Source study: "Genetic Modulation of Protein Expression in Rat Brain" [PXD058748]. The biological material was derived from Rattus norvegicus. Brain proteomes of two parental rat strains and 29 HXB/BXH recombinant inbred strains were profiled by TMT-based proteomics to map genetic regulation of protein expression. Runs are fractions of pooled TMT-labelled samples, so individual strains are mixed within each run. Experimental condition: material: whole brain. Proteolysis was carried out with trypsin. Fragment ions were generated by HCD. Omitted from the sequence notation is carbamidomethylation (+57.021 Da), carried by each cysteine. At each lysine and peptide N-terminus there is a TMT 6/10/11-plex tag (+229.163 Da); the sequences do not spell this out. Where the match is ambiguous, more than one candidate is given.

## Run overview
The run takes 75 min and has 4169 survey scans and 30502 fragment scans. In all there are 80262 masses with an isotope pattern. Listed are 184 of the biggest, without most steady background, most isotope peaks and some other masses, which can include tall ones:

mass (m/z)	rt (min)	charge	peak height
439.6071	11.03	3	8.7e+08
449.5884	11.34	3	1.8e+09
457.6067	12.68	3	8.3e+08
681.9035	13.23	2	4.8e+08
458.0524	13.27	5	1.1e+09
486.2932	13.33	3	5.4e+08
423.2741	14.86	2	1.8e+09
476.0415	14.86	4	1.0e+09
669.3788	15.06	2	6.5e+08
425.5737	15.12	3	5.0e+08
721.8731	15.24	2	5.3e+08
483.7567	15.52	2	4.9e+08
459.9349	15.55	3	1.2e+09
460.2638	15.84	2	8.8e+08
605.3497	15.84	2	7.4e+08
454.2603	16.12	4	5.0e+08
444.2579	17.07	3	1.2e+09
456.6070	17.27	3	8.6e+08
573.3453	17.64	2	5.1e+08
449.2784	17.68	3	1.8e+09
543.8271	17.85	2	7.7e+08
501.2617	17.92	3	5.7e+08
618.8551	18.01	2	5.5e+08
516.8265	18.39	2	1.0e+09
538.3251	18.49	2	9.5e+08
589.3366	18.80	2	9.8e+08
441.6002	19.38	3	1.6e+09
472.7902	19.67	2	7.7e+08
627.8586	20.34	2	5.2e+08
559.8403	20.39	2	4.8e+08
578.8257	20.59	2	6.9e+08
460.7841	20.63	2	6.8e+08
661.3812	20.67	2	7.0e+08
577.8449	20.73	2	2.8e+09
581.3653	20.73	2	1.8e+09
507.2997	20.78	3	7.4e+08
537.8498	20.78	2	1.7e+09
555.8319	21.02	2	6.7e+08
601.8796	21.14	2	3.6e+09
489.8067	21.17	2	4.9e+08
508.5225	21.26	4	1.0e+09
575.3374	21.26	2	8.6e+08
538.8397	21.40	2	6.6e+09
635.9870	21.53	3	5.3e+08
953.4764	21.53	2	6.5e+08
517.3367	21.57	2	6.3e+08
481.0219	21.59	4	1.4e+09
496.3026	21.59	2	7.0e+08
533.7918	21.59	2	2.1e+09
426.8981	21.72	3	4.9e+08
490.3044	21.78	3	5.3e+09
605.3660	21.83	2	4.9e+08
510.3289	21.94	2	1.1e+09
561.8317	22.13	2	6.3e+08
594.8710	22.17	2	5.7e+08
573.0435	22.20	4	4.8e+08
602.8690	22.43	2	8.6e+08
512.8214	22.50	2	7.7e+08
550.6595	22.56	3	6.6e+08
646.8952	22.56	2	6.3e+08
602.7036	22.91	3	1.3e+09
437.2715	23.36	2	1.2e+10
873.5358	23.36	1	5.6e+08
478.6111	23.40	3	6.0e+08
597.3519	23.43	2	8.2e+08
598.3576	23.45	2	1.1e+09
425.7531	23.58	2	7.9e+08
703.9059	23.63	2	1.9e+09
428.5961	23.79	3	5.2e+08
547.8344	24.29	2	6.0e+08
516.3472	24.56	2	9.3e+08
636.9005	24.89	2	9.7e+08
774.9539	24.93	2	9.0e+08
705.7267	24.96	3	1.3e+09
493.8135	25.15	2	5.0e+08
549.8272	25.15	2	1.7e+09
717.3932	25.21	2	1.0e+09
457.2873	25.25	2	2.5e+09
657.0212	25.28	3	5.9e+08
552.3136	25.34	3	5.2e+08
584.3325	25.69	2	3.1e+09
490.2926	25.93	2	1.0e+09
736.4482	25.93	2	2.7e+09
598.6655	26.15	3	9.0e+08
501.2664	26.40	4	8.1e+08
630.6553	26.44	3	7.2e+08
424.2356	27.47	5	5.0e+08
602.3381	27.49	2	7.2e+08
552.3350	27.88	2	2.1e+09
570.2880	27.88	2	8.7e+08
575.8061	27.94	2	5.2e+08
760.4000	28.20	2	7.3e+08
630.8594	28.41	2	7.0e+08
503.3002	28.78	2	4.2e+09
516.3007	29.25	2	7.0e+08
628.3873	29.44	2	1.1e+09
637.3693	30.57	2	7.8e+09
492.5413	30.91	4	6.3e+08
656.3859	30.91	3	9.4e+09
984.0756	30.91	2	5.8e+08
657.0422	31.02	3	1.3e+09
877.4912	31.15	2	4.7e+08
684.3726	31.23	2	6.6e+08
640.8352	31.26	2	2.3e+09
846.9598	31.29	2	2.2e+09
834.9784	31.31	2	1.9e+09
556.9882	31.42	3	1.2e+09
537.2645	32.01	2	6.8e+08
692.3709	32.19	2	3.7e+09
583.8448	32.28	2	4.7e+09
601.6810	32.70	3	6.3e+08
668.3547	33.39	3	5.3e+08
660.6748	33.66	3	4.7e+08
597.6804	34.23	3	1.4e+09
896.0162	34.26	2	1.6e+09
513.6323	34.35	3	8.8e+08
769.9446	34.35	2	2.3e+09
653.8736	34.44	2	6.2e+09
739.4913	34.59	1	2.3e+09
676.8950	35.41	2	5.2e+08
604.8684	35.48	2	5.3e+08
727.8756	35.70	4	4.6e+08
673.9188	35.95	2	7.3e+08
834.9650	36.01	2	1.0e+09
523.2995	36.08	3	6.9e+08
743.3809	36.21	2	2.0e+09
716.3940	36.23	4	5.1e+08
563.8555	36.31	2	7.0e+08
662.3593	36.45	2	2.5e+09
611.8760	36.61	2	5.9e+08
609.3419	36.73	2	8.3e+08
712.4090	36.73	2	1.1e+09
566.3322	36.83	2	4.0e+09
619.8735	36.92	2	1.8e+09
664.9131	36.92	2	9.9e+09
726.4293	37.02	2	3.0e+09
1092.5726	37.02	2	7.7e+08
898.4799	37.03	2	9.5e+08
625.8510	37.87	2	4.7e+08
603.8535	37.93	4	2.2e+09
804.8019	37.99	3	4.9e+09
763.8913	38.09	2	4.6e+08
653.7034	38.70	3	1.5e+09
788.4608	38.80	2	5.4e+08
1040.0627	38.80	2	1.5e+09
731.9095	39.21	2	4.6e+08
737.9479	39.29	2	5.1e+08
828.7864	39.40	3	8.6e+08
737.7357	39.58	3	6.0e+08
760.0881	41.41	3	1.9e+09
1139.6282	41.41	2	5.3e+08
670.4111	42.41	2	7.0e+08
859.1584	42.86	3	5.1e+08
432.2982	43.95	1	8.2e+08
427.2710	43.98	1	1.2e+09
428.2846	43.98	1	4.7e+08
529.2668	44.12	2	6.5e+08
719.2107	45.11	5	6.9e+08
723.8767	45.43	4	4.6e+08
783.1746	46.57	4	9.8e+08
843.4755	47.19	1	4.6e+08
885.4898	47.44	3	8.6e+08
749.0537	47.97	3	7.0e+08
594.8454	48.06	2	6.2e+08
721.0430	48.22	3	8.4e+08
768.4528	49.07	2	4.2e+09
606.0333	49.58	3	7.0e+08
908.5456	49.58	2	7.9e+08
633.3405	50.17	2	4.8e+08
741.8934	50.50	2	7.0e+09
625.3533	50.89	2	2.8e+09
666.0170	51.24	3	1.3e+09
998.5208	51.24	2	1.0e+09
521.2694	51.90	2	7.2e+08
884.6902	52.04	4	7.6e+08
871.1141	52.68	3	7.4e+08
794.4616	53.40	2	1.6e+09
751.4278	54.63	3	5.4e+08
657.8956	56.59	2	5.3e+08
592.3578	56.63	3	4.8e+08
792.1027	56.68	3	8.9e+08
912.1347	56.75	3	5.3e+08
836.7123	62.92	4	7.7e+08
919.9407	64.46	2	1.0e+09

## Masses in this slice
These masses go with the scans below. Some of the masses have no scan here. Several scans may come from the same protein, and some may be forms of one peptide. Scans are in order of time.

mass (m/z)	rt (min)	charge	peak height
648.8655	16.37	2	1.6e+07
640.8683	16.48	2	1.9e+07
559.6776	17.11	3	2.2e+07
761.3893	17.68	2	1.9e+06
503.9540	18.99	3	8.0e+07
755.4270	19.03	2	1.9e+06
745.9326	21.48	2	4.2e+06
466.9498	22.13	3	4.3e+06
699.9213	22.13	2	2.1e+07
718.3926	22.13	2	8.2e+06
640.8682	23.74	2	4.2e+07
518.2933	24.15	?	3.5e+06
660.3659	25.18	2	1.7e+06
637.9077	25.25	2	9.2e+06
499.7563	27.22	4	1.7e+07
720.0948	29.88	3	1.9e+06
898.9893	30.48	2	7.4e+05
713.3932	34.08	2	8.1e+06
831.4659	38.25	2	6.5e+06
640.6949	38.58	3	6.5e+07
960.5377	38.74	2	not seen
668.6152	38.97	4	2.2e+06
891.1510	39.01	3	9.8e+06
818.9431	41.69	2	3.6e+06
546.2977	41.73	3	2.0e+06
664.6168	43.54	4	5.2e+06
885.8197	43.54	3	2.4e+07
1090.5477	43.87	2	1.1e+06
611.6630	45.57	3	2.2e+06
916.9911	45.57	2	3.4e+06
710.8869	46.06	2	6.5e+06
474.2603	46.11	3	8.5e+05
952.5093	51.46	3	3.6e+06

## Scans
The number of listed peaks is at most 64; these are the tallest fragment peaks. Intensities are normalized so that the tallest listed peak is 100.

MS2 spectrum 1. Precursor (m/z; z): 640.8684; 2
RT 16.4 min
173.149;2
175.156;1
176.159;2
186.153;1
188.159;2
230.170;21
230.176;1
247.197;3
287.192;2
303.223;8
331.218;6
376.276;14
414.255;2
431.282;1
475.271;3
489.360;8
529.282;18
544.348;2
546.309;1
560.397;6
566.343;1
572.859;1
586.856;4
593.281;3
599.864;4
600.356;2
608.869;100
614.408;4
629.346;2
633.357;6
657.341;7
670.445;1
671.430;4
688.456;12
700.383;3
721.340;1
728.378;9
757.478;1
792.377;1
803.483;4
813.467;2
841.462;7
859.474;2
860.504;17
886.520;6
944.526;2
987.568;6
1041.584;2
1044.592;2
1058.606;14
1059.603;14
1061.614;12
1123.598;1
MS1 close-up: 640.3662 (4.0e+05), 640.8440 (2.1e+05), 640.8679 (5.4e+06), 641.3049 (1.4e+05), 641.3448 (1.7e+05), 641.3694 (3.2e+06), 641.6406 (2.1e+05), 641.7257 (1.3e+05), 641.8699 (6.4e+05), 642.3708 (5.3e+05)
Best hit: TM(ox)DQALK, 99%
Protein: Isoform 2 of Tropomyosin beta chain (Tpm2, P58775-2)
Fragment assignments: [(376.28, "y1"), (489.36, "y2"), (560.40, "y3"), (688.46, "y4"), (803.48, "y5"), (331.22, "b1"), (593.28, "b3"), (721.34, "b4"), (792.38, "b5"), (670.45, "y4-H2O"), (671.43, "y4-NH3"), (886.52, "y6-CH4SO"), (414.26, "b2-CH4SO"), (529.28, "b3-CH4SO"), (657.34, "b4-CH4SO"), (728.38, "b5-CH4SO"), (841.46, "b6-CH4SO"), (303.22, "a1"), (608.87, "prec-CH4SO++"), (230.17, "tag ion")]

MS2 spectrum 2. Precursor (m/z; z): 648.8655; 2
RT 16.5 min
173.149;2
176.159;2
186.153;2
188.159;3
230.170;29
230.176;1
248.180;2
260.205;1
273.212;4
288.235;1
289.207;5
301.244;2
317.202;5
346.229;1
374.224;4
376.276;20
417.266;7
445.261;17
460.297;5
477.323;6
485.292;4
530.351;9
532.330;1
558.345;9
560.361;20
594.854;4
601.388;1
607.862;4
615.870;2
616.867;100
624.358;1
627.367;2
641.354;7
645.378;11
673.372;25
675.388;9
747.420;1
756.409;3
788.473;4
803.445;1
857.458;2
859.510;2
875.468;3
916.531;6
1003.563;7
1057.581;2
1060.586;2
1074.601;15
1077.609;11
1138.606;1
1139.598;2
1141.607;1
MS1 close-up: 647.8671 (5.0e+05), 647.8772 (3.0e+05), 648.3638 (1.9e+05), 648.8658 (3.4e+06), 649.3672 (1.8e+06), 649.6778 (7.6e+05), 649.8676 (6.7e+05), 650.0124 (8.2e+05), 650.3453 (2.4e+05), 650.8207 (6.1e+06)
Best hit: SGAIDM(ox)TK, 99%
Protein: Ankyrin 2 (Ank2, A0A0G2KAS9)
Fragment assignments: [(376.28, "y1"), (477.32, "y2"), (624.36, "y3"), (317.20, "b1"), (374.22, "b2"), (445.26, "b3"), (558.35, "b4"), (673.37, "b5"), (460.30, "y2-NH3"), (560.36, "y3-CH4SO"), (675.39, "y4-CH4SO"), (788.47, "y5-CH4SO"), (859.51, "y6-CH4SO"), (916.53, "y7-CH4SO"), (756.41, "b6-CH4SO"), (857.46, "b7-CH4SO"), (289.21, "a1"), (346.23, "a2"), (417.27, "a3"), (530.35, "a4"), (645.38, "a5"), (616.87, "prec-CH4SO++"), (230.17, "tag ion")]

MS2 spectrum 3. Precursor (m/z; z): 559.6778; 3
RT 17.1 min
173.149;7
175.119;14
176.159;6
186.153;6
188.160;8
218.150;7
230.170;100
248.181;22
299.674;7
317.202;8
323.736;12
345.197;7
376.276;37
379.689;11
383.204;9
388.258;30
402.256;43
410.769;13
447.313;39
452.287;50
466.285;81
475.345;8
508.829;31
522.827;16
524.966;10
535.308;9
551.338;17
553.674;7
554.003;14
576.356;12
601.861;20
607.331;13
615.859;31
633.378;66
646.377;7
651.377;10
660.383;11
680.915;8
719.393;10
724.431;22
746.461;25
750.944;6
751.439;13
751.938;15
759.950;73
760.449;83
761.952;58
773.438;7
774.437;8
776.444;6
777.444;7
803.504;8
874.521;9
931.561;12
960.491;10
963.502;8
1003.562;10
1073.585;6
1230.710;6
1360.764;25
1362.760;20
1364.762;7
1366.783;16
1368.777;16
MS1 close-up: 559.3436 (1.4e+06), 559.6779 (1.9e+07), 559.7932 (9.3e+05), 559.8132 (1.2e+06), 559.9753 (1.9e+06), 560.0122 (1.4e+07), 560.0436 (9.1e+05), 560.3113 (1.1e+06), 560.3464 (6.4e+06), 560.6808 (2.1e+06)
Best hit: SKEQIGEAK, 99%
Protein: Ankyrin 2 (Ank2, A0A0G2KAS9)
Fragment assignments: [(376.28, "y1"), (447.31, "y2"), (576.36, "y3"), (633.38, "y4"), (746.46, "y5"), (874.52, "y6"), (1003.56, "y7"), (680.92, "y8++"), (317.20, "b1"), (803.50, "b3"), (402.26, "b3++"), (931.56, "b4"), (466.29, "b4++"), (522.83, "b5++"), (551.34, "b6++"), (1230.71, "b7"), (615.86, "b7++"), (651.38, "b8++"), (553.67, "prec-H2O+++"), (554.00, "prec-NH3+++"), (230.17, "tag ion")]

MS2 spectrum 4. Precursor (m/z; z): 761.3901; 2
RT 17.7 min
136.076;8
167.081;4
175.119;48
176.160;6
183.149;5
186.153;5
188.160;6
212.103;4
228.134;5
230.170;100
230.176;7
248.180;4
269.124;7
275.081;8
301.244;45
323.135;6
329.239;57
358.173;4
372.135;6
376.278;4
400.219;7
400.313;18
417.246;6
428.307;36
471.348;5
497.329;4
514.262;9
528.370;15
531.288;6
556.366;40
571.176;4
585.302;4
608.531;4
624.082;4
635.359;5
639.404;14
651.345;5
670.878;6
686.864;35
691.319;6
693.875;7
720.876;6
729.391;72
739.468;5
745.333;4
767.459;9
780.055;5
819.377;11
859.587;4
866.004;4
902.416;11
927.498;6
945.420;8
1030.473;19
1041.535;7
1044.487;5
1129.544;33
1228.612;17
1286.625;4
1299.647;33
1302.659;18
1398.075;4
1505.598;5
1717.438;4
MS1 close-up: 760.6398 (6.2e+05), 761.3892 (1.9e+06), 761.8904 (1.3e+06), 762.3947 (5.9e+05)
Best hit: VVQM(ox)QCNLER, 99%
Protein: Nuclear receptor-binding protein 2 (Nrbp2, A6HS58)
Fragment assignments: [(175.12, "y1"), (417.25, "y3"), (531.29, "y4"), (691.32, "y5"), (819.38, "y6"), (329.24, "b1"), (428.31, "b2"), (556.37, "b3"), (400.22, "y3-NH3"), (514.26, "y4-NH3"), (902.42, "y7-CH4SO"), (1030.47, "y8-CH4SO"), (1129.54, "y9-CH4SO"), (639.40, "b4-CH4SO"), (767.46, "b5-CH4SO"), (927.50, "b6-CH4SO"), (1041.54, "b7-CH4SO"), (301.24, "a1"), (400.31, "a2"), (528.37, "a3"), (729.39, "prec-CH4SO++"), (230.17, "tag ion")]

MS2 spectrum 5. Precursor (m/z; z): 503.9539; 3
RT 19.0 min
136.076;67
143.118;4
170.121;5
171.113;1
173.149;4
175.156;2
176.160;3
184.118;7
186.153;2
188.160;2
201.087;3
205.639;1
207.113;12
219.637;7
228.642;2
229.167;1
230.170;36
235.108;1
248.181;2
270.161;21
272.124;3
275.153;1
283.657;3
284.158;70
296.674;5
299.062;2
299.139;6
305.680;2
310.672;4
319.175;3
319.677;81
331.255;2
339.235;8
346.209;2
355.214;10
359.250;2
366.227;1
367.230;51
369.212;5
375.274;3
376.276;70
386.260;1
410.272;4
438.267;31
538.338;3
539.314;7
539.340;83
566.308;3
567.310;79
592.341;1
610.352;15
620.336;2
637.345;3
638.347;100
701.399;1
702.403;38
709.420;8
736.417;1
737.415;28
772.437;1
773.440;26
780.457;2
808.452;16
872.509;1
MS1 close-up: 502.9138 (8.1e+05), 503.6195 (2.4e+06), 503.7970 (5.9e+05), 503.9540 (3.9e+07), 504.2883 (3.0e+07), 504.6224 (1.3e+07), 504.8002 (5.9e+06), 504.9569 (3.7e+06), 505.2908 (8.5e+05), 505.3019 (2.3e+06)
Best hit: HAEAVAYYK, 99%
Protein: Small glutamine-rich tetratricopeptide repeat-containing protein alpha (Sgta, O70593)
Fragment assignments: [(376.28, "y1"), (539.34, "y2"), (702.40, "y3"), (773.44, "y4"), (872.51, "y5"), (367.23, "b1"), (184.12, "b1++"), (438.27, "b2"), (219.64, "b2++"), (567.31, "b3"), (284.16, "b3++"), (638.35, "b4"), (319.68, "b4++"), (737.42, "b5"), (369.21, "b5++"), (808.45, "b6"), (359.25, "y1-NH3"), (275.15, "b3-H2O++"), (620.34, "b4-H2O"), (310.67, "b4-H2O++"), (339.24, "a1"), (410.27, "a2"), (539.31, "a3"), (610.35, "a4"), (709.42, "a5"), (780.46, "a6"), (143.12, "int(AV-CO)"), (171.11, "int(AV)"), (201.09, "int(AE)"), (207.11, "int(AY-CO)"), (235.11, "int(AY)"), (272.12, "int(AEA)"), (136.08, "immonium Y"), (230.17, "tag ion")]

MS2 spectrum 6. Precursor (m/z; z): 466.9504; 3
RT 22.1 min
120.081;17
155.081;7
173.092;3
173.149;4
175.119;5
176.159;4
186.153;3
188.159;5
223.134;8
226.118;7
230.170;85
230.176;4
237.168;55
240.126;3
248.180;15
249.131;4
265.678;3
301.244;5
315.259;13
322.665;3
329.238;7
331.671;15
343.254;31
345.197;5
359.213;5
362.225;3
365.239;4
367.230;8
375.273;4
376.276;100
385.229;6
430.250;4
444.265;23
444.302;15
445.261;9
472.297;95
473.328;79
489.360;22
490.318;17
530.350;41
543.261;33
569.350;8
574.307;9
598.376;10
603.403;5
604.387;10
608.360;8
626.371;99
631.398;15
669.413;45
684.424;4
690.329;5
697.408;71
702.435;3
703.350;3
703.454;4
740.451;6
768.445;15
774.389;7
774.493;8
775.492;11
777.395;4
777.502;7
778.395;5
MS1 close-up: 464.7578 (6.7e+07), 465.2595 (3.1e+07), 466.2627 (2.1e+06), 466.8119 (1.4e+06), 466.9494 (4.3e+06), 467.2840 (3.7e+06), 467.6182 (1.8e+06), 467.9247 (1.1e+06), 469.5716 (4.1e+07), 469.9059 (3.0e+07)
Best hit: LEPGAATGPK, 99%
Protein: Phosphatidylinositol transfer protein, membrane-associated 2 (Pitpnm2, A0A8I6AUE0)
Fragment assignments: [(376.28, "y1"), (473.33, "y2"), (237.17, "y2++"), (530.35, "y3"), (265.68, "y3++"), (631.40, "y4"), (702.44, "y5"), (343.25, "b1"), (472.30, "b2"), (569.35, "b3"), (626.37, "b4"), (697.41, "b5"), (768.45, "b6"), (684.42, "y5-H2O"), (608.36, "b4-H2O"), (315.26, "a1"), (444.30, "a2"), (598.38, "a4"), (669.41, "a5"), (740.45, "a6"), (155.08, "int(PG)"), (173.09, "int(AT)"), (226.12, "int(PGA)"), (230.17, "tag ion")]

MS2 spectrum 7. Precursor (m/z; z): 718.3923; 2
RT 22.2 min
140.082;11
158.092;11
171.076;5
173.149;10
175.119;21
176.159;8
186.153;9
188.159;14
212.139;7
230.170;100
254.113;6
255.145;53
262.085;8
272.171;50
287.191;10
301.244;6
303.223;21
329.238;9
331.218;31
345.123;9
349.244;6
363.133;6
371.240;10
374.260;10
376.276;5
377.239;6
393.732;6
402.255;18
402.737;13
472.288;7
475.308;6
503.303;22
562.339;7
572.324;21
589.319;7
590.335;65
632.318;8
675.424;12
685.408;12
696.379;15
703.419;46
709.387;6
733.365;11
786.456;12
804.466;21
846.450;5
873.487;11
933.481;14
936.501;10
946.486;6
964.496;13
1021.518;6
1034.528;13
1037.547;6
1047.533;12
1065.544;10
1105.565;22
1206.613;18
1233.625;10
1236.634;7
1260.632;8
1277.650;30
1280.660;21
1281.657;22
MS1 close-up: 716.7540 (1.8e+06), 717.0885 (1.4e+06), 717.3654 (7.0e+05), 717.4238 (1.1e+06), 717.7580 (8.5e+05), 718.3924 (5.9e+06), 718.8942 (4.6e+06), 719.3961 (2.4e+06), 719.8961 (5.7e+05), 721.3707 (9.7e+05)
Best hit: TATSITCTVPR, 99%
Protein: Plexin-D1 (Plxnd1, D4AA77)
Fragment assignments: [(175.12, "y1"), (272.17, "y2"), (371.24, "y3"), (472.29, "y4"), (632.32, "y5"), (733.37, "y6"), (846.45, "y7"), (933.48, "y8"), (1034.53, "y9"), (1105.57, "y10"), (331.22, "b1"), (402.26, "b2"), (503.30, "b3"), (590.34, "b4"), (703.42, "b5"), (804.47, "b6"), (964.50, "b7"), (1065.54, "b8"), (158.09, "y1-NH3"), (255.15, "y2-NH3"), (572.32, "b4-H2O"), (685.41, "b5-H2O"), (786.46, "b6-H2O"), (946.49, "b7-H2O"), (1047.53, "b8-H2O"), (303.22, "a1"), (374.26, "a2"), (475.31, "a3"), (562.34, "a4"), (675.42, "a5"), (936.50, "a7"), (1037.55, "a8"), (709.39, "prec-H2O++"), (262.09, "int(TC)"), (345.12, "int(TCT-H2O)"), (363.13, "int(TCT)"), (230.17, "tag ion")]

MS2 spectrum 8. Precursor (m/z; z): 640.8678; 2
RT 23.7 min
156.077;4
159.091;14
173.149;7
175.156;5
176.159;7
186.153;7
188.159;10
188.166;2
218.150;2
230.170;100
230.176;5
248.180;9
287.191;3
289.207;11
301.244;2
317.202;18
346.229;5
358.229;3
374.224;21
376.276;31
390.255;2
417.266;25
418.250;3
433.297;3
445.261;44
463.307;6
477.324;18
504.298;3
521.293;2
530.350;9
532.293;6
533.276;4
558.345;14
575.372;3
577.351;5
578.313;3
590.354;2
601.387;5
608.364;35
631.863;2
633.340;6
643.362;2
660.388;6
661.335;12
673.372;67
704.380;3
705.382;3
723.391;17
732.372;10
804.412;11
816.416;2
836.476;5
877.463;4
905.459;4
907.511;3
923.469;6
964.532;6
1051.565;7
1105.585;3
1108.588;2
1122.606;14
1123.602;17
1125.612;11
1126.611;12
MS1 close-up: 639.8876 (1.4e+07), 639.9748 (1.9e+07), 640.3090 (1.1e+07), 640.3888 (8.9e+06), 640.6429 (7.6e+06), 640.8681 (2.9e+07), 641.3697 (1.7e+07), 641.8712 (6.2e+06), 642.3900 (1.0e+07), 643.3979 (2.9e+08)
Relative to scan 2, the neutral mass is about 16.00 Da lighter. Recurring here: that scan's b1, b2, b3, b4, b5, y1 and y2. Shifted by that mass: scan 2's y3 to 608.36.
Best hit: SGAIDMTK, 99%
Protein: Ankyrin 2 (Ank2, A0A0G2KAS9)
Fragment assignments: [(376.28, "y1"), (477.32, "y2"), (608.36, "y3"), (723.39, "y4"), (836.48, "y5"), (907.51, "y6"), (964.53, "y7"), (317.20, "b1"), (374.22, "b2"), (445.26, "b3"), (558.35, "b4"), (673.37, "b5"), (804.41, "b6"), (905.46, "b7"), (590.35, "y3-H2O"), (705.38, "y4-H2O"), (289.21, "a1"), (346.23, "a2"), (417.27, "a3"), (530.35, "a4"), (877.46, "a7"), (631.86, "prec-H2O++"), (230.17, "tag ion")]
Probably co-isolated: STNEAM(ox)EWM(ox)NSK (3+, m/z 639.97): b2 418.25, y2 463.31, b3 532.29, y3 577.35, b4 661.34, b5 732.37

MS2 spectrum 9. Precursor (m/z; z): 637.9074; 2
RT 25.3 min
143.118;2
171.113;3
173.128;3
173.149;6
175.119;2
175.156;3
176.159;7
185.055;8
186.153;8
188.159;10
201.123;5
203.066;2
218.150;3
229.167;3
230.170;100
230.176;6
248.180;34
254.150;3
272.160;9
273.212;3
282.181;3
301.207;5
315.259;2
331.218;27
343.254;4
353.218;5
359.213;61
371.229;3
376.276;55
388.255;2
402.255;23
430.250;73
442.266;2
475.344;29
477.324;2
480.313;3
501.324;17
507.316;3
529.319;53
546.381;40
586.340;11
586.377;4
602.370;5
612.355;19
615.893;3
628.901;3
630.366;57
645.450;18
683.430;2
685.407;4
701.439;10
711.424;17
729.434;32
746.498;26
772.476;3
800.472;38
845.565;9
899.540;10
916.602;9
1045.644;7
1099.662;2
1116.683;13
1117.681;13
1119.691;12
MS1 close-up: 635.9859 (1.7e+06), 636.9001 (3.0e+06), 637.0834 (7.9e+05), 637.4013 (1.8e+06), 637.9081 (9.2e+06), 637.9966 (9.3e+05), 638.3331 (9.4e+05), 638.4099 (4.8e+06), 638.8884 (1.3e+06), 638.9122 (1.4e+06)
Best hit: EAVTVAVK, 99%
Protein: Fibroblast growth factor receptor (Fgfr2, F1LSG7)
Fragment assignments: [(376.28, "y1"), (475.34, "y2"), (546.38, "y3"), (645.45, "y4"), (746.50, "y5"), (845.57, "y6"), (916.60, "y7"), (359.21, "b1"), (430.25, "b2"), (529.32, "b3"), (630.37, "b4"), (729.43, "b5"), (800.47, "b6"), (899.54, "b7"), (612.36, "b4-H2O"), (711.42, "b5-H2O"), (331.22, "a1"), (402.26, "a2"), (501.32, "a3"), (602.37, "a4"), (701.44, "a5"), (772.48, "a6"), (628.90, "prec-H2O++"), (143.12, "int(AV-CO)"), (171.11, "int(AV)"), (173.13, "int(VT-CO)"), (201.12, "int(VT)"), (254.15, "int(AVT-H2O)"), (272.16, "int(AVT)"), (371.23, "int(AVTV)"), (230.17, "tag ion")]

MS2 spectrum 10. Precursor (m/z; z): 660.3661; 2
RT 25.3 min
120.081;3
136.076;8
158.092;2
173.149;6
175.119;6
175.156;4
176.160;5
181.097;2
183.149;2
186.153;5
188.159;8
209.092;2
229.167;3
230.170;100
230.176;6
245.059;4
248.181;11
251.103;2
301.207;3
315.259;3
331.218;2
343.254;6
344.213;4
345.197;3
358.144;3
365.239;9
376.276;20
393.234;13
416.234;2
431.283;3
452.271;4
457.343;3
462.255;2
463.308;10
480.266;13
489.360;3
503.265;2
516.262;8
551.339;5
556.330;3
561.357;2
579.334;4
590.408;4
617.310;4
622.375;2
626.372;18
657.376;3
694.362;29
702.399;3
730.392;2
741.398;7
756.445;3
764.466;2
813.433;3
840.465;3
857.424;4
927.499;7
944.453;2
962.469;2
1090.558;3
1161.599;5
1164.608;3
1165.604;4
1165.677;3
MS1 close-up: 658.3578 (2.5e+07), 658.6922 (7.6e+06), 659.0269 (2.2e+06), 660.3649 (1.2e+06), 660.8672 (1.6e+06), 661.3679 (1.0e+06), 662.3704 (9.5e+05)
Best hit: YSVDYSK, 99%
Protein: ATP-sensitive inward rectifier potassium channel 11 (Kcnj11, P70673) (or a close relative)
Fragment assignments: [(376.28, "y1"), (463.31, "y2"), (626.37, "y3"), (741.40, "y4"), (840.47, "y5"), (927.50, "y6"), (393.23, "b1"), (480.27, "b2"), (579.33, "b3"), (694.36, "b4"), (857.42, "b5"), (944.45, "b6"), (462.26, "b2-H2O"), (365.24, "a1"), (452.27, "a2"), (551.34, "a3"), (136.08, "immonium Y"), (230.17, "tag ion")]
Probably co-isolated: NGDTITIK (2+, m/z 660.40): y2 489.36, b3 516.26, y3 590.41, b4 617.31, b5 730.39

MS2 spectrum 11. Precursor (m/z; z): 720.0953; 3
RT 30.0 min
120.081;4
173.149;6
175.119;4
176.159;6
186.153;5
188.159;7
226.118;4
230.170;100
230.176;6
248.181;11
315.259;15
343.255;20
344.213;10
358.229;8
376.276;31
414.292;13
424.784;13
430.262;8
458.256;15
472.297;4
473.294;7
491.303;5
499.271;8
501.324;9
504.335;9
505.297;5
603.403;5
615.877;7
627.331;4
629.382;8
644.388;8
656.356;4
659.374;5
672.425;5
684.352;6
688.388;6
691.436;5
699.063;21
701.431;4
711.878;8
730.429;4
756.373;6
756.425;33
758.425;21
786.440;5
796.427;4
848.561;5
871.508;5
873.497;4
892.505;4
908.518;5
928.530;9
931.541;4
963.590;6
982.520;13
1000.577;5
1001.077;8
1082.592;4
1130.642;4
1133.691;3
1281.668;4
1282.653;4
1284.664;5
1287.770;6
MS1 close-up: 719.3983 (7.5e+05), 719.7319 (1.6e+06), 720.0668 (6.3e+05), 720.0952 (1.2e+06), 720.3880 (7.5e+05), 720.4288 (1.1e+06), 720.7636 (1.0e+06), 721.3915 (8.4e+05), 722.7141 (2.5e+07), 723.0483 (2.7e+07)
Best hit: IASQELGPAVDKDK, 99%
Protein: Bicaudal D homolog 2 (Drosophila) (Bicd2, Q496Z1)
Fragment assignments: [(376.28, "y1"), (491.30, "y2"), (848.56, "y3"), (424.78, "y3++"), (963.59, "y4"), (1133.69, "y6"), (615.88, "y7++"), (1287.77, "y8"), (644.39, "y8++"), (908.52, "y13++"), (343.26, "b1"), (414.29, "b2"), (501.32, "b3"), (629.38, "b4"), (758.43, "b5"), (871.51, "b6"), (928.53, "b7"), (473.29, "y2-H2O"), (315.26, "a1"), (730.43, "a5"), (226.12, "int(GPA)"), (230.17, "tag ion")]

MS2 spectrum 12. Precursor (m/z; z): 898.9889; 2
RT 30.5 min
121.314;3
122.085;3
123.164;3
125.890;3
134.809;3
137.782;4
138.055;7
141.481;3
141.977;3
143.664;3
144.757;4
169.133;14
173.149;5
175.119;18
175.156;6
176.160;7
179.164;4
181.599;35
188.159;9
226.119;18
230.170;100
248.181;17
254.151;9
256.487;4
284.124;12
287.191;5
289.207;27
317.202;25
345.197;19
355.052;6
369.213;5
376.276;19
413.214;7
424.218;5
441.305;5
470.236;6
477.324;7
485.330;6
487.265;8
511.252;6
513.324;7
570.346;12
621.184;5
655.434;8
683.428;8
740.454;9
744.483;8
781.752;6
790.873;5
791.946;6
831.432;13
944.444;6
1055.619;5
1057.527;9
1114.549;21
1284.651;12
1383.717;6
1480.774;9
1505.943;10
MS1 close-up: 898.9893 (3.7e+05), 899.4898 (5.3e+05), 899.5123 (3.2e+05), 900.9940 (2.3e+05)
Best hit: SPVGLGPEGISSGPSAR, 99%
Protein: Cyclin T2 (Ccnt2, D3ZGL6)
Fragment assignments: [(175.12, "y1"), (487.27, "y5"), (831.43, "y9"), (1057.53, "y11"), (1114.55, "y12"), (1284.65, "y14"), (1383.72, "y15"), (1480.77, "y16"), (317.20, "b1"), (513.32, "b3"), (570.35, "b4"), (683.43, "b5"), (740.45, "b6"), (413.21, "y4-NH3"), (470.24, "y5-NH3"), (289.21, "a1"), (485.33, "a3"), (655.43, "a5"), (254.15, "int(PVG)"), (284.12, "int(GPE)"), (230.17, "tag ion")]

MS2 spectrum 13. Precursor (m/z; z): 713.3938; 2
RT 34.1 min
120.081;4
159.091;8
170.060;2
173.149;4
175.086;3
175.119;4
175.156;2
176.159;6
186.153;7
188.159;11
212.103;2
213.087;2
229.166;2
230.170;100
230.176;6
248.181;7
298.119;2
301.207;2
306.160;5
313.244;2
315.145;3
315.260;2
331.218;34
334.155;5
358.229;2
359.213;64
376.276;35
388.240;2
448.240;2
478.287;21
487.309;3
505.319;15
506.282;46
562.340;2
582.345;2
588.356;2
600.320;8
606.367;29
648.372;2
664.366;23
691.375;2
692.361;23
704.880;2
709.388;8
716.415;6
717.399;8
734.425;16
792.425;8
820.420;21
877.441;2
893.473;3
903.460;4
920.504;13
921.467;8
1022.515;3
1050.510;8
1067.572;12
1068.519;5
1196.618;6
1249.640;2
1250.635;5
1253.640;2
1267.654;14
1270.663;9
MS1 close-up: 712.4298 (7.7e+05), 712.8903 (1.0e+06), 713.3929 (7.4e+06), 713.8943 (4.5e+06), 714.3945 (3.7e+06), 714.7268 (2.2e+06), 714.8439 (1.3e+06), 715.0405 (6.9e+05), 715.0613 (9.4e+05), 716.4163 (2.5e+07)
Best hit: EFWQTEK, 99%
Protein: Calcium uptake protein 1, mitochondrial (Micu1, A0A0G2K0T5)
Fragment assignments: [(376.28, "y1"), (505.32, "y2"), (606.37, "y3"), (734.43, "y4"), (920.50, "y5"), (1067.57, "y6"), (359.21, "b1"), (506.28, "b2"), (692.36, "b3"), (820.42, "b4"), (921.47, "b5"), (1050.51, "b6"), (487.31, "y2-H2O"), (588.36, "y3-H2O"), (716.42, "y4-H2O"), (717.40, "y4-NH3"), (903.46, "b5-H2O"), (331.22, "a1"), (478.29, "a2"), (664.37, "a3"), (792.43, "a4"), (893.47, "a5"), (1022.52, "a6"), (704.88, "prec-NH3++"), (306.16, "int(FW-CO)"), (315.15, "int(WQ)"), (334.16, "int(FW)"), (120.08, "immonium F"), (159.09, "immonium W"), (230.17, "tag ion")]

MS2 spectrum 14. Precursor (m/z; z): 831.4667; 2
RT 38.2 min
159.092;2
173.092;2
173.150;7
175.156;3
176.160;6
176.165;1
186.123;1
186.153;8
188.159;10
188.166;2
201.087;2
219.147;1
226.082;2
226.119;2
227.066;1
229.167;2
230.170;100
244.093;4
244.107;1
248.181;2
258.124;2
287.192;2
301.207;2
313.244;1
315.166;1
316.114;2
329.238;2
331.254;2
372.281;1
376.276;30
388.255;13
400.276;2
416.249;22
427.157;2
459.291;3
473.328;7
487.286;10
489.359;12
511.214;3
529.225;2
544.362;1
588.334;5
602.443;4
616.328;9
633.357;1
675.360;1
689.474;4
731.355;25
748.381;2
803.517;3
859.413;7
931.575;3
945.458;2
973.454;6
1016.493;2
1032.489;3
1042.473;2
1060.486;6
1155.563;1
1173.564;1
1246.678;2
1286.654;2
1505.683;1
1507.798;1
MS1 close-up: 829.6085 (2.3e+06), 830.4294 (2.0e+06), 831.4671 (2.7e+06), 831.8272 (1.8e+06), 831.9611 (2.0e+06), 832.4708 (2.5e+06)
Best hit: WAEDQNSLLK, 99%
Protein: E3 SUMO-protein ligase RanBP2 (Ranbp2, A0A8I5YC36)
Fragment assignments: [(376.28, "y1"), (489.36, "y2"), (602.44, "y3"), (689.47, "y4"), (803.52, "y5"), (931.58, "y6"), (1246.68, "y9"), (416.25, "b1"), (487.29, "b2"), (616.33, "b3"), (731.36, "b4"), (859.41, "b5"), (973.45, "b6"), (1060.49, "b7"), (1173.56, "b8"), (1286.65, "b9"), (1042.47, "b7-H2O"), (1155.56, "b8-H2O"), (388.26, "a1"), (459.29, "a2"), (945.46, "a6"), (1032.49, "a7"), (173.09, "int(AE-CO)"), (201.09, "int(AE)"), (244.09, "int(DQ)"), (315.17, "int(NSL)"), (316.11, "int(AED)"), (159.09, "immonium W"), (230.17, "tag ion")]

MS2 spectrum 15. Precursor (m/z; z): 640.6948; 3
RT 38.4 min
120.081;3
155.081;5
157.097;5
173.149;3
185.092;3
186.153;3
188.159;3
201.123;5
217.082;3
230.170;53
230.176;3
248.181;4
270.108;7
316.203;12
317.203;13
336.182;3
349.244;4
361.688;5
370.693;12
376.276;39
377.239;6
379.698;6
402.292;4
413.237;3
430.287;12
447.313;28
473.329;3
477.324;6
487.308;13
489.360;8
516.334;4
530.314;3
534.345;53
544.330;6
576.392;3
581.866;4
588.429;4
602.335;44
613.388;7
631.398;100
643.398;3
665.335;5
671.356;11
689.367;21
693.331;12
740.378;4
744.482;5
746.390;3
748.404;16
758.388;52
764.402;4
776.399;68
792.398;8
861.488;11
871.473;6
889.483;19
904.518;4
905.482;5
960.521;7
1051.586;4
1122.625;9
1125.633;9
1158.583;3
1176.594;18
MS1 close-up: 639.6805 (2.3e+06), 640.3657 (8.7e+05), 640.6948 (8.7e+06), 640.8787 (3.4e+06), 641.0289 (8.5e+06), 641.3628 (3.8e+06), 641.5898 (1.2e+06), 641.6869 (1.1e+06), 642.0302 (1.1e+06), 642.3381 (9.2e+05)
Best hit: SLGDSSLATDLPSAK, 99%
Protein: Ankyrin 2 (Ank2, A0A0G2KAS9)
Fragment assignments: [(376.28, "y1"), (447.31, "y2"), (534.35, "y3"), (631.40, "y4"), (316.20, "y4++"), (744.48, "y5"), (317.20, "b1"), (430.29, "b2"), (487.31, "b3"), (602.34, "b4"), (689.37, "b5"), (776.40, "b6"), (889.48, "b7"), (960.52, "b8"), (1176.59, "b10"), (516.33, "y3-H2O"), (613.39, "y4-H2O"), (671.36, "b5-H2O"), (758.39, "b6-H2O"), (871.47, "b7-H2O"), (1158.58, "b10-H2O"), (402.29, "a2"), (748.40, "a6"), (861.49, "a7"), (157.10, "int(PS-CO)"), (185.09, "int(PS)"), (201.12, "int(SL)"), (217.08, "int(TD)"), (230.17, "tag ion")]

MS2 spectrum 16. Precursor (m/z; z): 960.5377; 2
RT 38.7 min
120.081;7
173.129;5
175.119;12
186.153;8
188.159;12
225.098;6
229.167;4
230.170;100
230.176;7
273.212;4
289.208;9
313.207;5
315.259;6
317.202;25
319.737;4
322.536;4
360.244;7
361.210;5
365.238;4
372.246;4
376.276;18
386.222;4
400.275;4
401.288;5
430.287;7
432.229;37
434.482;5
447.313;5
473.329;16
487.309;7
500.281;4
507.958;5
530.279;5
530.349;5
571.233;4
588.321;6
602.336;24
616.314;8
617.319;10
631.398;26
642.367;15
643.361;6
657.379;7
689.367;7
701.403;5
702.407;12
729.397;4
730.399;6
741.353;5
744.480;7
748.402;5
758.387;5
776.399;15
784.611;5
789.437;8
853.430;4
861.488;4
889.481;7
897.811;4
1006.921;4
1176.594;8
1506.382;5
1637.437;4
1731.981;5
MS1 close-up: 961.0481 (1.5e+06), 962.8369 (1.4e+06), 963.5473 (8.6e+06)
The same neutral mass as scan 15, in a different charge state and at about the same time. Shared peaks include that scan's b5, b6, b7, b10, y1, y2, y4 and y5.
Best hit: SLGDSSLATDLPSAK, 99%
Protein: Ankyrin 2 (Ank2, A0A0G2KAS9)
Fragment assignments: [(376.28, "y1"), (447.31, "y2"), (631.40, "y4"), (744.48, "y5"), (317.20, "b1"), (430.29, "b2"), (487.31, "b3"), (602.34, "b4"), (689.37, "b5"), (776.40, "b6"), (889.48, "b7"), (1176.59, "b10"), (758.39, "b6-H2O"), (289.21, "a1"), (748.40, "a6"), (861.49, "a7"), (230.17, "tag ion")]

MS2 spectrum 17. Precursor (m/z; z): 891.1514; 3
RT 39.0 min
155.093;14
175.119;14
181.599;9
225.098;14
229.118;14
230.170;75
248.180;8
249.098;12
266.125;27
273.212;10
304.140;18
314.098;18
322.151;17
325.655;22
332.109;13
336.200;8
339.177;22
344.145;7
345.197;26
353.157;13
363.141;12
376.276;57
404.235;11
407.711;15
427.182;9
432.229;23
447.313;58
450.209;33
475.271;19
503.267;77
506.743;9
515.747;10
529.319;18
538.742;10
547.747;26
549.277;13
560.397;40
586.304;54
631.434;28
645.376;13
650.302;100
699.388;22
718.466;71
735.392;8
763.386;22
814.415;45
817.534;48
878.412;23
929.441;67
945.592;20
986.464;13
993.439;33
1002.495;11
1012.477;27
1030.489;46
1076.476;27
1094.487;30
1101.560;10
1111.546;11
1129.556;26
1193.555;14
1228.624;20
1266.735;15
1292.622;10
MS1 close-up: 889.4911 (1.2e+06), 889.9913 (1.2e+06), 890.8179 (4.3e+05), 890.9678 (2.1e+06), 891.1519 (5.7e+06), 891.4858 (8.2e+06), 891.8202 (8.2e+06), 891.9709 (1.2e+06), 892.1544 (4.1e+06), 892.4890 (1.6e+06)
Best hit: DSAM(ox)IDDTVVIPSHQVSALAK, 99%
Protein: Ankyrin 2 (Ank2, A0A0G2KAS9)
Fragment assignments: [(376.28, "y1"), (447.31, "y2"), (560.40, "y3"), (631.43, "y4"), (718.47, "y5"), (817.53, "y6"), (945.59, "y7"), (1266.74, "y10"), (345.20, "b1"), (432.23, "b2"), (503.27, "b3"), (650.30, "b4"), (763.39, "b5"), (878.41, "b6"), (993.44, "b7"), (1094.49, "b8"), (1193.56, "b9"), (1292.62, "b10"), (586.30, "b4-CH4SO"), (699.39, "b5-CH4SO"), (814.42, "b6-CH4SO"), (929.44, "b7-CH4SO"), (1030.49, "b8-CH4SO"), (1076.48, "b8-H2O"), (1129.56, "b9-CH4SO"), (1228.62, "b10-CH4SO"), (404.24, "a2"), (475.27, "a3"), (735.39, "a5"), (225.10, "int(SH)"), (229.12, "int(ID)"), (266.13, "int(HQ)"), (304.14, "int(PSH-H2O)"), (314.10, "int(DDT-H2O)"), (322.15, "int(PSH)"), (332.11, "int(DDT)"), (344.15, "int(IDD)"), (353.16, "int(SHQ)"), (450.21, "int(PSHQ)"), (549.28, "int(PSHQV)"), (230.17, "tag ion")]

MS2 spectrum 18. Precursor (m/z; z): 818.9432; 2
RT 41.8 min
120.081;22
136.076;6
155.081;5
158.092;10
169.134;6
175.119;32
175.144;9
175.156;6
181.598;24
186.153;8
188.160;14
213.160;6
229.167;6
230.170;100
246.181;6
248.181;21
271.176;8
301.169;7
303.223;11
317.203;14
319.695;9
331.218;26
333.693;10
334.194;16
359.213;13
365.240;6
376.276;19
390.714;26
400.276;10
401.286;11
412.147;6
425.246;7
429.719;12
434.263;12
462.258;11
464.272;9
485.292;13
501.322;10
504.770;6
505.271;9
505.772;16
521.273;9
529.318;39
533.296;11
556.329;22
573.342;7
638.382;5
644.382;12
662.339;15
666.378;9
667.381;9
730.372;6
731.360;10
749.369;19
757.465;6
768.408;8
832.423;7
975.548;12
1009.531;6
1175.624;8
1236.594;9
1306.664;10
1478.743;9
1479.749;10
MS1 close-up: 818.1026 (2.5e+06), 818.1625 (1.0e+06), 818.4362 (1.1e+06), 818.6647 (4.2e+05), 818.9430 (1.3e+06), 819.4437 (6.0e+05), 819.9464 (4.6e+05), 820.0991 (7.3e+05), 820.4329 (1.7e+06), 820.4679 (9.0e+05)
Best hit: TMAESLSSAELLR, 99%
Protein: Cytoplasmic FMR1-interacting protein (Cyfip1, A0A0G2K472)
Fragment assignments: [(175.12, "y1"), (401.29, "y3"), (975.55, "y9"), (1175.62, "y11"), (1306.66, "y12"), (331.22, "b1"), (462.26, "b2"), (533.30, "b3"), (662.34, "b4"), (749.37, "b5"), (1236.59, "b10"), (158.09, "y1-NH3"), (271.18, "y2-NH3"), (731.36, "b5-H2O"), (303.22, "a1"), (434.26, "a2"), (230.17, "tag ion")]

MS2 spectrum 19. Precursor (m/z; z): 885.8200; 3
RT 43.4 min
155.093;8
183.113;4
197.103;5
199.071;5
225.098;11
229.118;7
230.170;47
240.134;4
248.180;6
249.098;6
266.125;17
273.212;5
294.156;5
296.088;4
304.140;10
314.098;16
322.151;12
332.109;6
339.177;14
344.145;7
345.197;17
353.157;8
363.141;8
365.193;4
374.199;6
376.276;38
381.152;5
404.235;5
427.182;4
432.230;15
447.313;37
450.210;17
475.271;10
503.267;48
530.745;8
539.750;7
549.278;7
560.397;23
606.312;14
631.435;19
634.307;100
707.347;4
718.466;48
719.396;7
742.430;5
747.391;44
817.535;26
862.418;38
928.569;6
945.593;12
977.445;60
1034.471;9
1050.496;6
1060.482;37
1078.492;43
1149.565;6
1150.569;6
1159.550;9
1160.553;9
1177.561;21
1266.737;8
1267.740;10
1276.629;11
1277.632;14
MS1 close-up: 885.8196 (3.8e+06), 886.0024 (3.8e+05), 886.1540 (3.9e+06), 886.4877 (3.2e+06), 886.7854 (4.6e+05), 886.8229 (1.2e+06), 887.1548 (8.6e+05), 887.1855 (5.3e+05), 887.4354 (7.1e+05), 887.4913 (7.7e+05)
Relative to scan 17, this peptide measures about 15.99 Da lighter. Recurring here: scan 17's y1, y2, y3, y4, y5, y6, y7 and y10. Shifted by that mass: that scan's b4 to 634.31, b5 to 747.39, b6 to 862.42, b7 to 977.45, b8 to 1078.49.
Best hit: DSAMIDDTVVIPSHQVSALAK, 99%
Protein: Ankyrin 2 (Ank2, A0A0G2KAS9)
Fragment assignments: [(376.28, "y1"), (447.31, "y2"), (560.40, "y3"), (631.44, "y4"), (718.47, "y5"), (817.54, "y6"), (945.59, "y7"), (1266.74, "y10"), (345.20, "b1"), (432.23, "b2"), (503.27, "b3"), (634.31, "b4"), (747.39, "b5"), (862.42, "b6"), (977.45, "b7"), (1078.49, "b8"), (1177.56, "b9"), (1276.63, "b10"), (928.57, "y7-NH3"), (1060.48, "b8-H2O"), (1159.55, "b9-H2O"), (404.24, "a2"), (475.27, "a3"), (606.31, "a4"), (719.40, "a5"), (1050.50, "a8"), (1149.57, "a9"), (197.10, "int(SH-CO)"), (225.10, "int(SH)"), (229.12, "int(ID)"), (266.13, "int(HQ)"), (304.14, "int(PSH-H2O)"), (314.10, "int(DDT-H2O)"), (322.15, "int(PSH)"), (332.11, "int(DDT)"), (344.15, "int(IDD)"), (353.16, "int(SHQ)"), (365.19, "int(HQV)"), (450.21, "int(PSHQ)"), (549.28, "int(PSHQV)"), (230.17, "tag ion"), (1150.57, "a9 isotope"), (1160.55, "b9-H2O isotope"), (1267.74, "y10 isotope"), (1277.63, "b10 isotope")]

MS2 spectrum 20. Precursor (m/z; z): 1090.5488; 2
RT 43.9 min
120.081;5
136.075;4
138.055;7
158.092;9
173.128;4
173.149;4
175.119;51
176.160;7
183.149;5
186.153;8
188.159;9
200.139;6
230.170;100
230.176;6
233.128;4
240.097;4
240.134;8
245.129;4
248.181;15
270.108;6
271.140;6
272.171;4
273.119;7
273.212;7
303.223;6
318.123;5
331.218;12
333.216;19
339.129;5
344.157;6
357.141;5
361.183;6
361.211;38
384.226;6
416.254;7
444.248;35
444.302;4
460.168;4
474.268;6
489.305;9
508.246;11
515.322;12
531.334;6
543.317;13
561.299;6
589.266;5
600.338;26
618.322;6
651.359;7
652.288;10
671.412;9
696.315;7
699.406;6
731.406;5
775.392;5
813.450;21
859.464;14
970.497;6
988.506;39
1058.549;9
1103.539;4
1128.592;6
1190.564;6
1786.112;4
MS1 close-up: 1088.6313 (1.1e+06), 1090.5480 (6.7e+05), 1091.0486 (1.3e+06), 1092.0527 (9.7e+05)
Best hit: MM(ox)VGVNISDEQLGSIADR, 95% / M(ox)MVGVNISDEQLGSIADR, 5%
Protein: Calcineurin B homologous protein 1 (Chp1, P61023)
Fragment assignments (top candidate): [(175.12, "y1"), (361.18, "y3"), (474.27, "y4"), (561.30, "y5"), (618.32, "y6"), (731.41, "y7"), (859.46, "y8"), (988.51, "y9"), (1103.54, "y10"), (1190.56, "y11"), (361.21, "b1"), (508.25, "b2"), (158.09, "y1-NH3"), (273.12, "y2-NH3"), (344.16, "y3-NH3"), (970.50, "y9-H2O"), (444.25, "b2-CH4SO"), (543.32, "b3-CH4SO"), (600.34, "b4-CH4SO"), (699.41, "b5-CH4SO"), (813.45, "b6-CH4SO"), (1128.59, "b9-CH4SO"), (333.22, "a1"), (1058.55, "prec-CH4SO++"), (271.14, "int(GVN)"), (384.23, "int(GVNI)"), (460.17, "int(SDEQ)"), (230.17, "tag ion")]

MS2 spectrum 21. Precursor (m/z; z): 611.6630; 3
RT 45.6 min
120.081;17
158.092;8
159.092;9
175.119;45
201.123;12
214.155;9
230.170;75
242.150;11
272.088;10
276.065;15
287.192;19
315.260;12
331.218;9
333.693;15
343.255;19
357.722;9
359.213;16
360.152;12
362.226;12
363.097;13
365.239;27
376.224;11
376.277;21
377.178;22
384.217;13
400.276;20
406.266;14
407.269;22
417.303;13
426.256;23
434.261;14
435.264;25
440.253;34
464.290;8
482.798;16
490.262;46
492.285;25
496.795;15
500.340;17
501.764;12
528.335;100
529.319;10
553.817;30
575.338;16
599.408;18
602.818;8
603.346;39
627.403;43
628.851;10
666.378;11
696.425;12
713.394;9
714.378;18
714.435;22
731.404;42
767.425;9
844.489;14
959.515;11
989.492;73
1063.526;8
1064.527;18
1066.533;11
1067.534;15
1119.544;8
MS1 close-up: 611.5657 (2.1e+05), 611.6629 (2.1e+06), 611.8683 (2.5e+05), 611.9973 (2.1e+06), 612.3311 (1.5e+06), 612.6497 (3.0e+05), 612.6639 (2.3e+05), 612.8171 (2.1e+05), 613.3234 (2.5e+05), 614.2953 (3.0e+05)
Best hit: IGQVSCDIQIISDR, 99%
Protein: Plexin-D1 (Plxnd1, D4AA77)
Fragment assignments: [(175.12, "y1"), (377.18, "y3"), (490.26, "y4"), (603.35, "y5"), (731.40, "y6"), (844.49, "y7"), (959.52, "y8"), (1119.54, "y9"), (343.26, "b1"), (400.28, "b2"), (528.34, "b3"), (627.40, "b4"), (714.44, "b5"), (989.49, "b7"), (158.09, "y1-NH3"), (360.15, "y3-NH3"), (713.39, "y6-H2O"), (714.38, "y6-NH3"), (696.43, "b5-H2O"), (315.26, "a1"), (500.34, "a3"), (599.41, "a4"), (201.12, "int(IS)"), (214.16, "int(IQ-CO)"), (242.15, "int(IQ)"), (276.07, "int(CD)"), (363.10, "int(SCD)"), (230.17, "tag ion")]

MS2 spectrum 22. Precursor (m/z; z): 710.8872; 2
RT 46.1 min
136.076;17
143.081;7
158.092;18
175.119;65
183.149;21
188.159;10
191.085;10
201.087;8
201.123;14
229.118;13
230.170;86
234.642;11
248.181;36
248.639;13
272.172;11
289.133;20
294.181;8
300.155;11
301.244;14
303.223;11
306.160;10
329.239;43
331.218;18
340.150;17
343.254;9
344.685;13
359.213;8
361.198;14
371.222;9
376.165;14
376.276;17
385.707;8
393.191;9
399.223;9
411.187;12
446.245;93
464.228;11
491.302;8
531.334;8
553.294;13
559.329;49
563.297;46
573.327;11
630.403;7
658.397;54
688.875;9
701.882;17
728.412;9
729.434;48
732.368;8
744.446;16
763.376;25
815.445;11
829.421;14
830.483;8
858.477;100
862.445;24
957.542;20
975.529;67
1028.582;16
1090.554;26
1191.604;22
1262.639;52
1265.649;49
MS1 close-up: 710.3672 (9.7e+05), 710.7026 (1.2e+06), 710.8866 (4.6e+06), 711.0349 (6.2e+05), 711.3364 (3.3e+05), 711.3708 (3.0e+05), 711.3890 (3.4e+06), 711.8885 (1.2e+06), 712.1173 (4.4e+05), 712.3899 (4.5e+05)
Best hit: TDLVAEVASMR, 99%
Protein: Ankyrin 2 (Ank2, A0A0G2KAS9)
Fragment assignments: [(175.12, "y1"), (306.16, "y2"), (393.19, "y3"), (464.23, "y4"), (563.30, "y5"), (763.38, "y7"), (862.45, "y8"), (975.53, "y9"), (1090.55, "y10"), (331.22, "b1"), (446.25, "b2"), (559.33, "b3"), (658.40, "b4"), (729.43, "b5"), (858.48, "b6"), (957.54, "b7"), (1028.58, "b8"), (158.09, "y1-NH3"), (289.13, "y2-NH3"), (376.17, "y3-NH3"), (303.22, "a1"), (531.33, "a3"), (630.40, "a4"), (830.48, "a6"), (701.88, "prec-H2O++"), (201.09, "int(AE)"), (201.12, "int(DL-CO)"), (229.12, "int(DL)"), (300.16, "int(VAE)"), (399.22, "int(DLVA)"), (230.17, "tag ion")]

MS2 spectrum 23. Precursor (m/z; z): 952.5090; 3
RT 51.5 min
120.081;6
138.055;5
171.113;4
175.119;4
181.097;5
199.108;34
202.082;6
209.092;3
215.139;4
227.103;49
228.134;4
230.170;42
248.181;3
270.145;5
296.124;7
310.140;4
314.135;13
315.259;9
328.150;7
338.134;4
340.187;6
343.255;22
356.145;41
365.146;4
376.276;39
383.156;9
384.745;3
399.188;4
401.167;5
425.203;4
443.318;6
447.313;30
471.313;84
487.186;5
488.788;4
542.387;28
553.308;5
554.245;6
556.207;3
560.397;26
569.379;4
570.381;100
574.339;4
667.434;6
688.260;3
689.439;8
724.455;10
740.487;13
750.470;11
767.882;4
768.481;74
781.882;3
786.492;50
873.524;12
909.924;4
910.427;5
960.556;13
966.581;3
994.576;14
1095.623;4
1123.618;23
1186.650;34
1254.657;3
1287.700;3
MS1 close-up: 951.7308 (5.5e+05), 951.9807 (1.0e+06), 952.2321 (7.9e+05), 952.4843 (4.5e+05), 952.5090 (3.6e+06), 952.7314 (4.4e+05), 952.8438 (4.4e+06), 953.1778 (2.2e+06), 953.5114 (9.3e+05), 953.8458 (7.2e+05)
Best hit: LQVPTPEEMSNLTPESSPELAK, 99%
Protein: BR serine/threonine kinase 2 (Brsk2, A0A8I5ZLC7)
Fragment assignments: [(376.28, "y1"), (447.31, "y2"), (560.40, "y3"), (689.44, "y4"), (786.49, "y5"), (873.52, "y6"), (960.56, "y7"), (1186.65, "y9"), (1287.70, "y10"), (343.26, "b1"), (471.31, "b2"), (570.38, "b3"), (667.43, "b4"), (768.48, "b5"), (994.58, "b7"), (1123.62, "b8"), (1254.66, "b9"), (384.75, "y5-H2O++"), (750.47, "b5-H2O"), (315.26, "a1"), (443.32, "a2"), (542.39, "a3"), (740.49, "a5"), (966.58, "a7"), (1095.62, "a8"), (171.11, "int(PT-CO)"), (181.10, "int(PT-H2O)"), (199.11, "int(PT)"), (202.08, "int(SN)"), (209.09, "int(PE-H2O)"), (215.14, "int(LT)"), (227.10, "int(PE)"), (228.13, "int(QV)"), (296.12, "int(PES-H2O)"), (310.14, "int(TPE-H2O)"), (314.14, "int(PES)"), (328.15, "int(TPE)"), (338.13, "int(PEE-H2O)"), (340.19, "int(PEL)"), (356.15, "int(PEE)"), (401.17, "int(PESS)"), (425.20, "int(PTPE)"), (487.19, "int(PEEM)"), (554.25, "int(PTPEE)"), (688.26, "int(PEEMSN)"), (230.17, "tag ion")]

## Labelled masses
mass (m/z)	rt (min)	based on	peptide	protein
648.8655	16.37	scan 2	SGAIDM(ox)TK	Ank2
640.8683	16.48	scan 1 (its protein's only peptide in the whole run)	TM(ox)DQALK	Tpm2 (rests on one peptide)
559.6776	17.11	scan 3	SKEQIGEAK	Ank2
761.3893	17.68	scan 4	VVQM(ox)QCNLER	Nrbp2
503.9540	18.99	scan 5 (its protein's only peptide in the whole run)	HAEAVAYYK	Sgta (rests on one peptide)
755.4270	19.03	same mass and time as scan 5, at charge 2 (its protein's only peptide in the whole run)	HAEAVAYYK	Sgta (rests on one peptide)
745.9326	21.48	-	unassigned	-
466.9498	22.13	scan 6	LEPGAATGPK	Pitpnm2
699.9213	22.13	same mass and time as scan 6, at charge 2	LEPGAATGPK	Pitpnm2
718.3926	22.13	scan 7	TATSITCTVPR	Plxnd1
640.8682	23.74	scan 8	SGAIDMTK	Ank2
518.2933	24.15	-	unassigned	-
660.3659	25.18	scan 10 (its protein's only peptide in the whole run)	YSVDYSK	Kcnj11 (or a close relative) (rests on one peptide)
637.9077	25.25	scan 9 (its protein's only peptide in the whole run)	EAVTVAVK	Fgfr2 (rests on one peptide)
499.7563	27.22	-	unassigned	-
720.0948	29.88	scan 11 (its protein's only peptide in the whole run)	IASQELGPAVDKDK	Bicd2 (rests on one peptide)
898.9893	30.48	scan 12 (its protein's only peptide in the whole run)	SPVGLGPEGISSGPSAR	Ccnt2 (rests on one peptide)
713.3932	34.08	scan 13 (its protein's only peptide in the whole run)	EFWQTEK	Micu1 (rests on one peptide)
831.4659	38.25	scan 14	WAEDQNSLLK	Ranbp2
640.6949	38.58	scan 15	SLGDSSLATDLPSAK	Ank2
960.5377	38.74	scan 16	SLGDSSLATDLPSAK	Ank2
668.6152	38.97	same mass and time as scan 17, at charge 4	DSAM(ox)IDDTVVIPSHQVSALAK	Ank2
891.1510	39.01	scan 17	DSAM(ox)IDDTVVIPSHQVSALAK	Ank2
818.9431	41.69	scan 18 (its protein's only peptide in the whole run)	TMAESLSSAELLR	Cyfip1 (rests on one peptide)
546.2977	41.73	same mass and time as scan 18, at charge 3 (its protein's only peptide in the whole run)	TMAESLSSAELLR	Cyfip1 (rests on one peptide)
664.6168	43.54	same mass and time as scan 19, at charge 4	DSAMIDDTVVIPSHQVSALAK	Ank2
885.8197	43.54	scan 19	DSAMIDDTVVIPSHQVSALAK	Ank2
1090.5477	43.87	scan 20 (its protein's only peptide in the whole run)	MM(ox)VGVNISDEQLGSIADR (site uncertain)	Chp1 (rests on one peptide)
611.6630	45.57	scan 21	IGQVSCDIQIISDR	Plxnd1
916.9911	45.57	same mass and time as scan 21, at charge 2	IGQVSCDIQIISDR	Plxnd1
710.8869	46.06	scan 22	TDLVAEVASMR	Ank2
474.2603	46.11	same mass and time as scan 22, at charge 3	TDLVAEVASMR	Ank2
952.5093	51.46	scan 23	LQVPTPEEMSNLTPESSPELAK	Brsk2

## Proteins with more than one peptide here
- Scans 2, 3, 8, 15, 16, 17, 19 and 22: 5 peptides of Ankyrin 2 (Ank2, A0A0G2KAS9). These scans cover residues 933-953, 2271-2279, 2508-2518, 3125-3132 and 3990-4004 of its 4013 residues.
- Scans 7 and 21: 2 peptides of Plexin-D1 (Plxnd1, D4AA77). These scans cover residues 1101-1111 and 1288-1301 of its 1996 residues.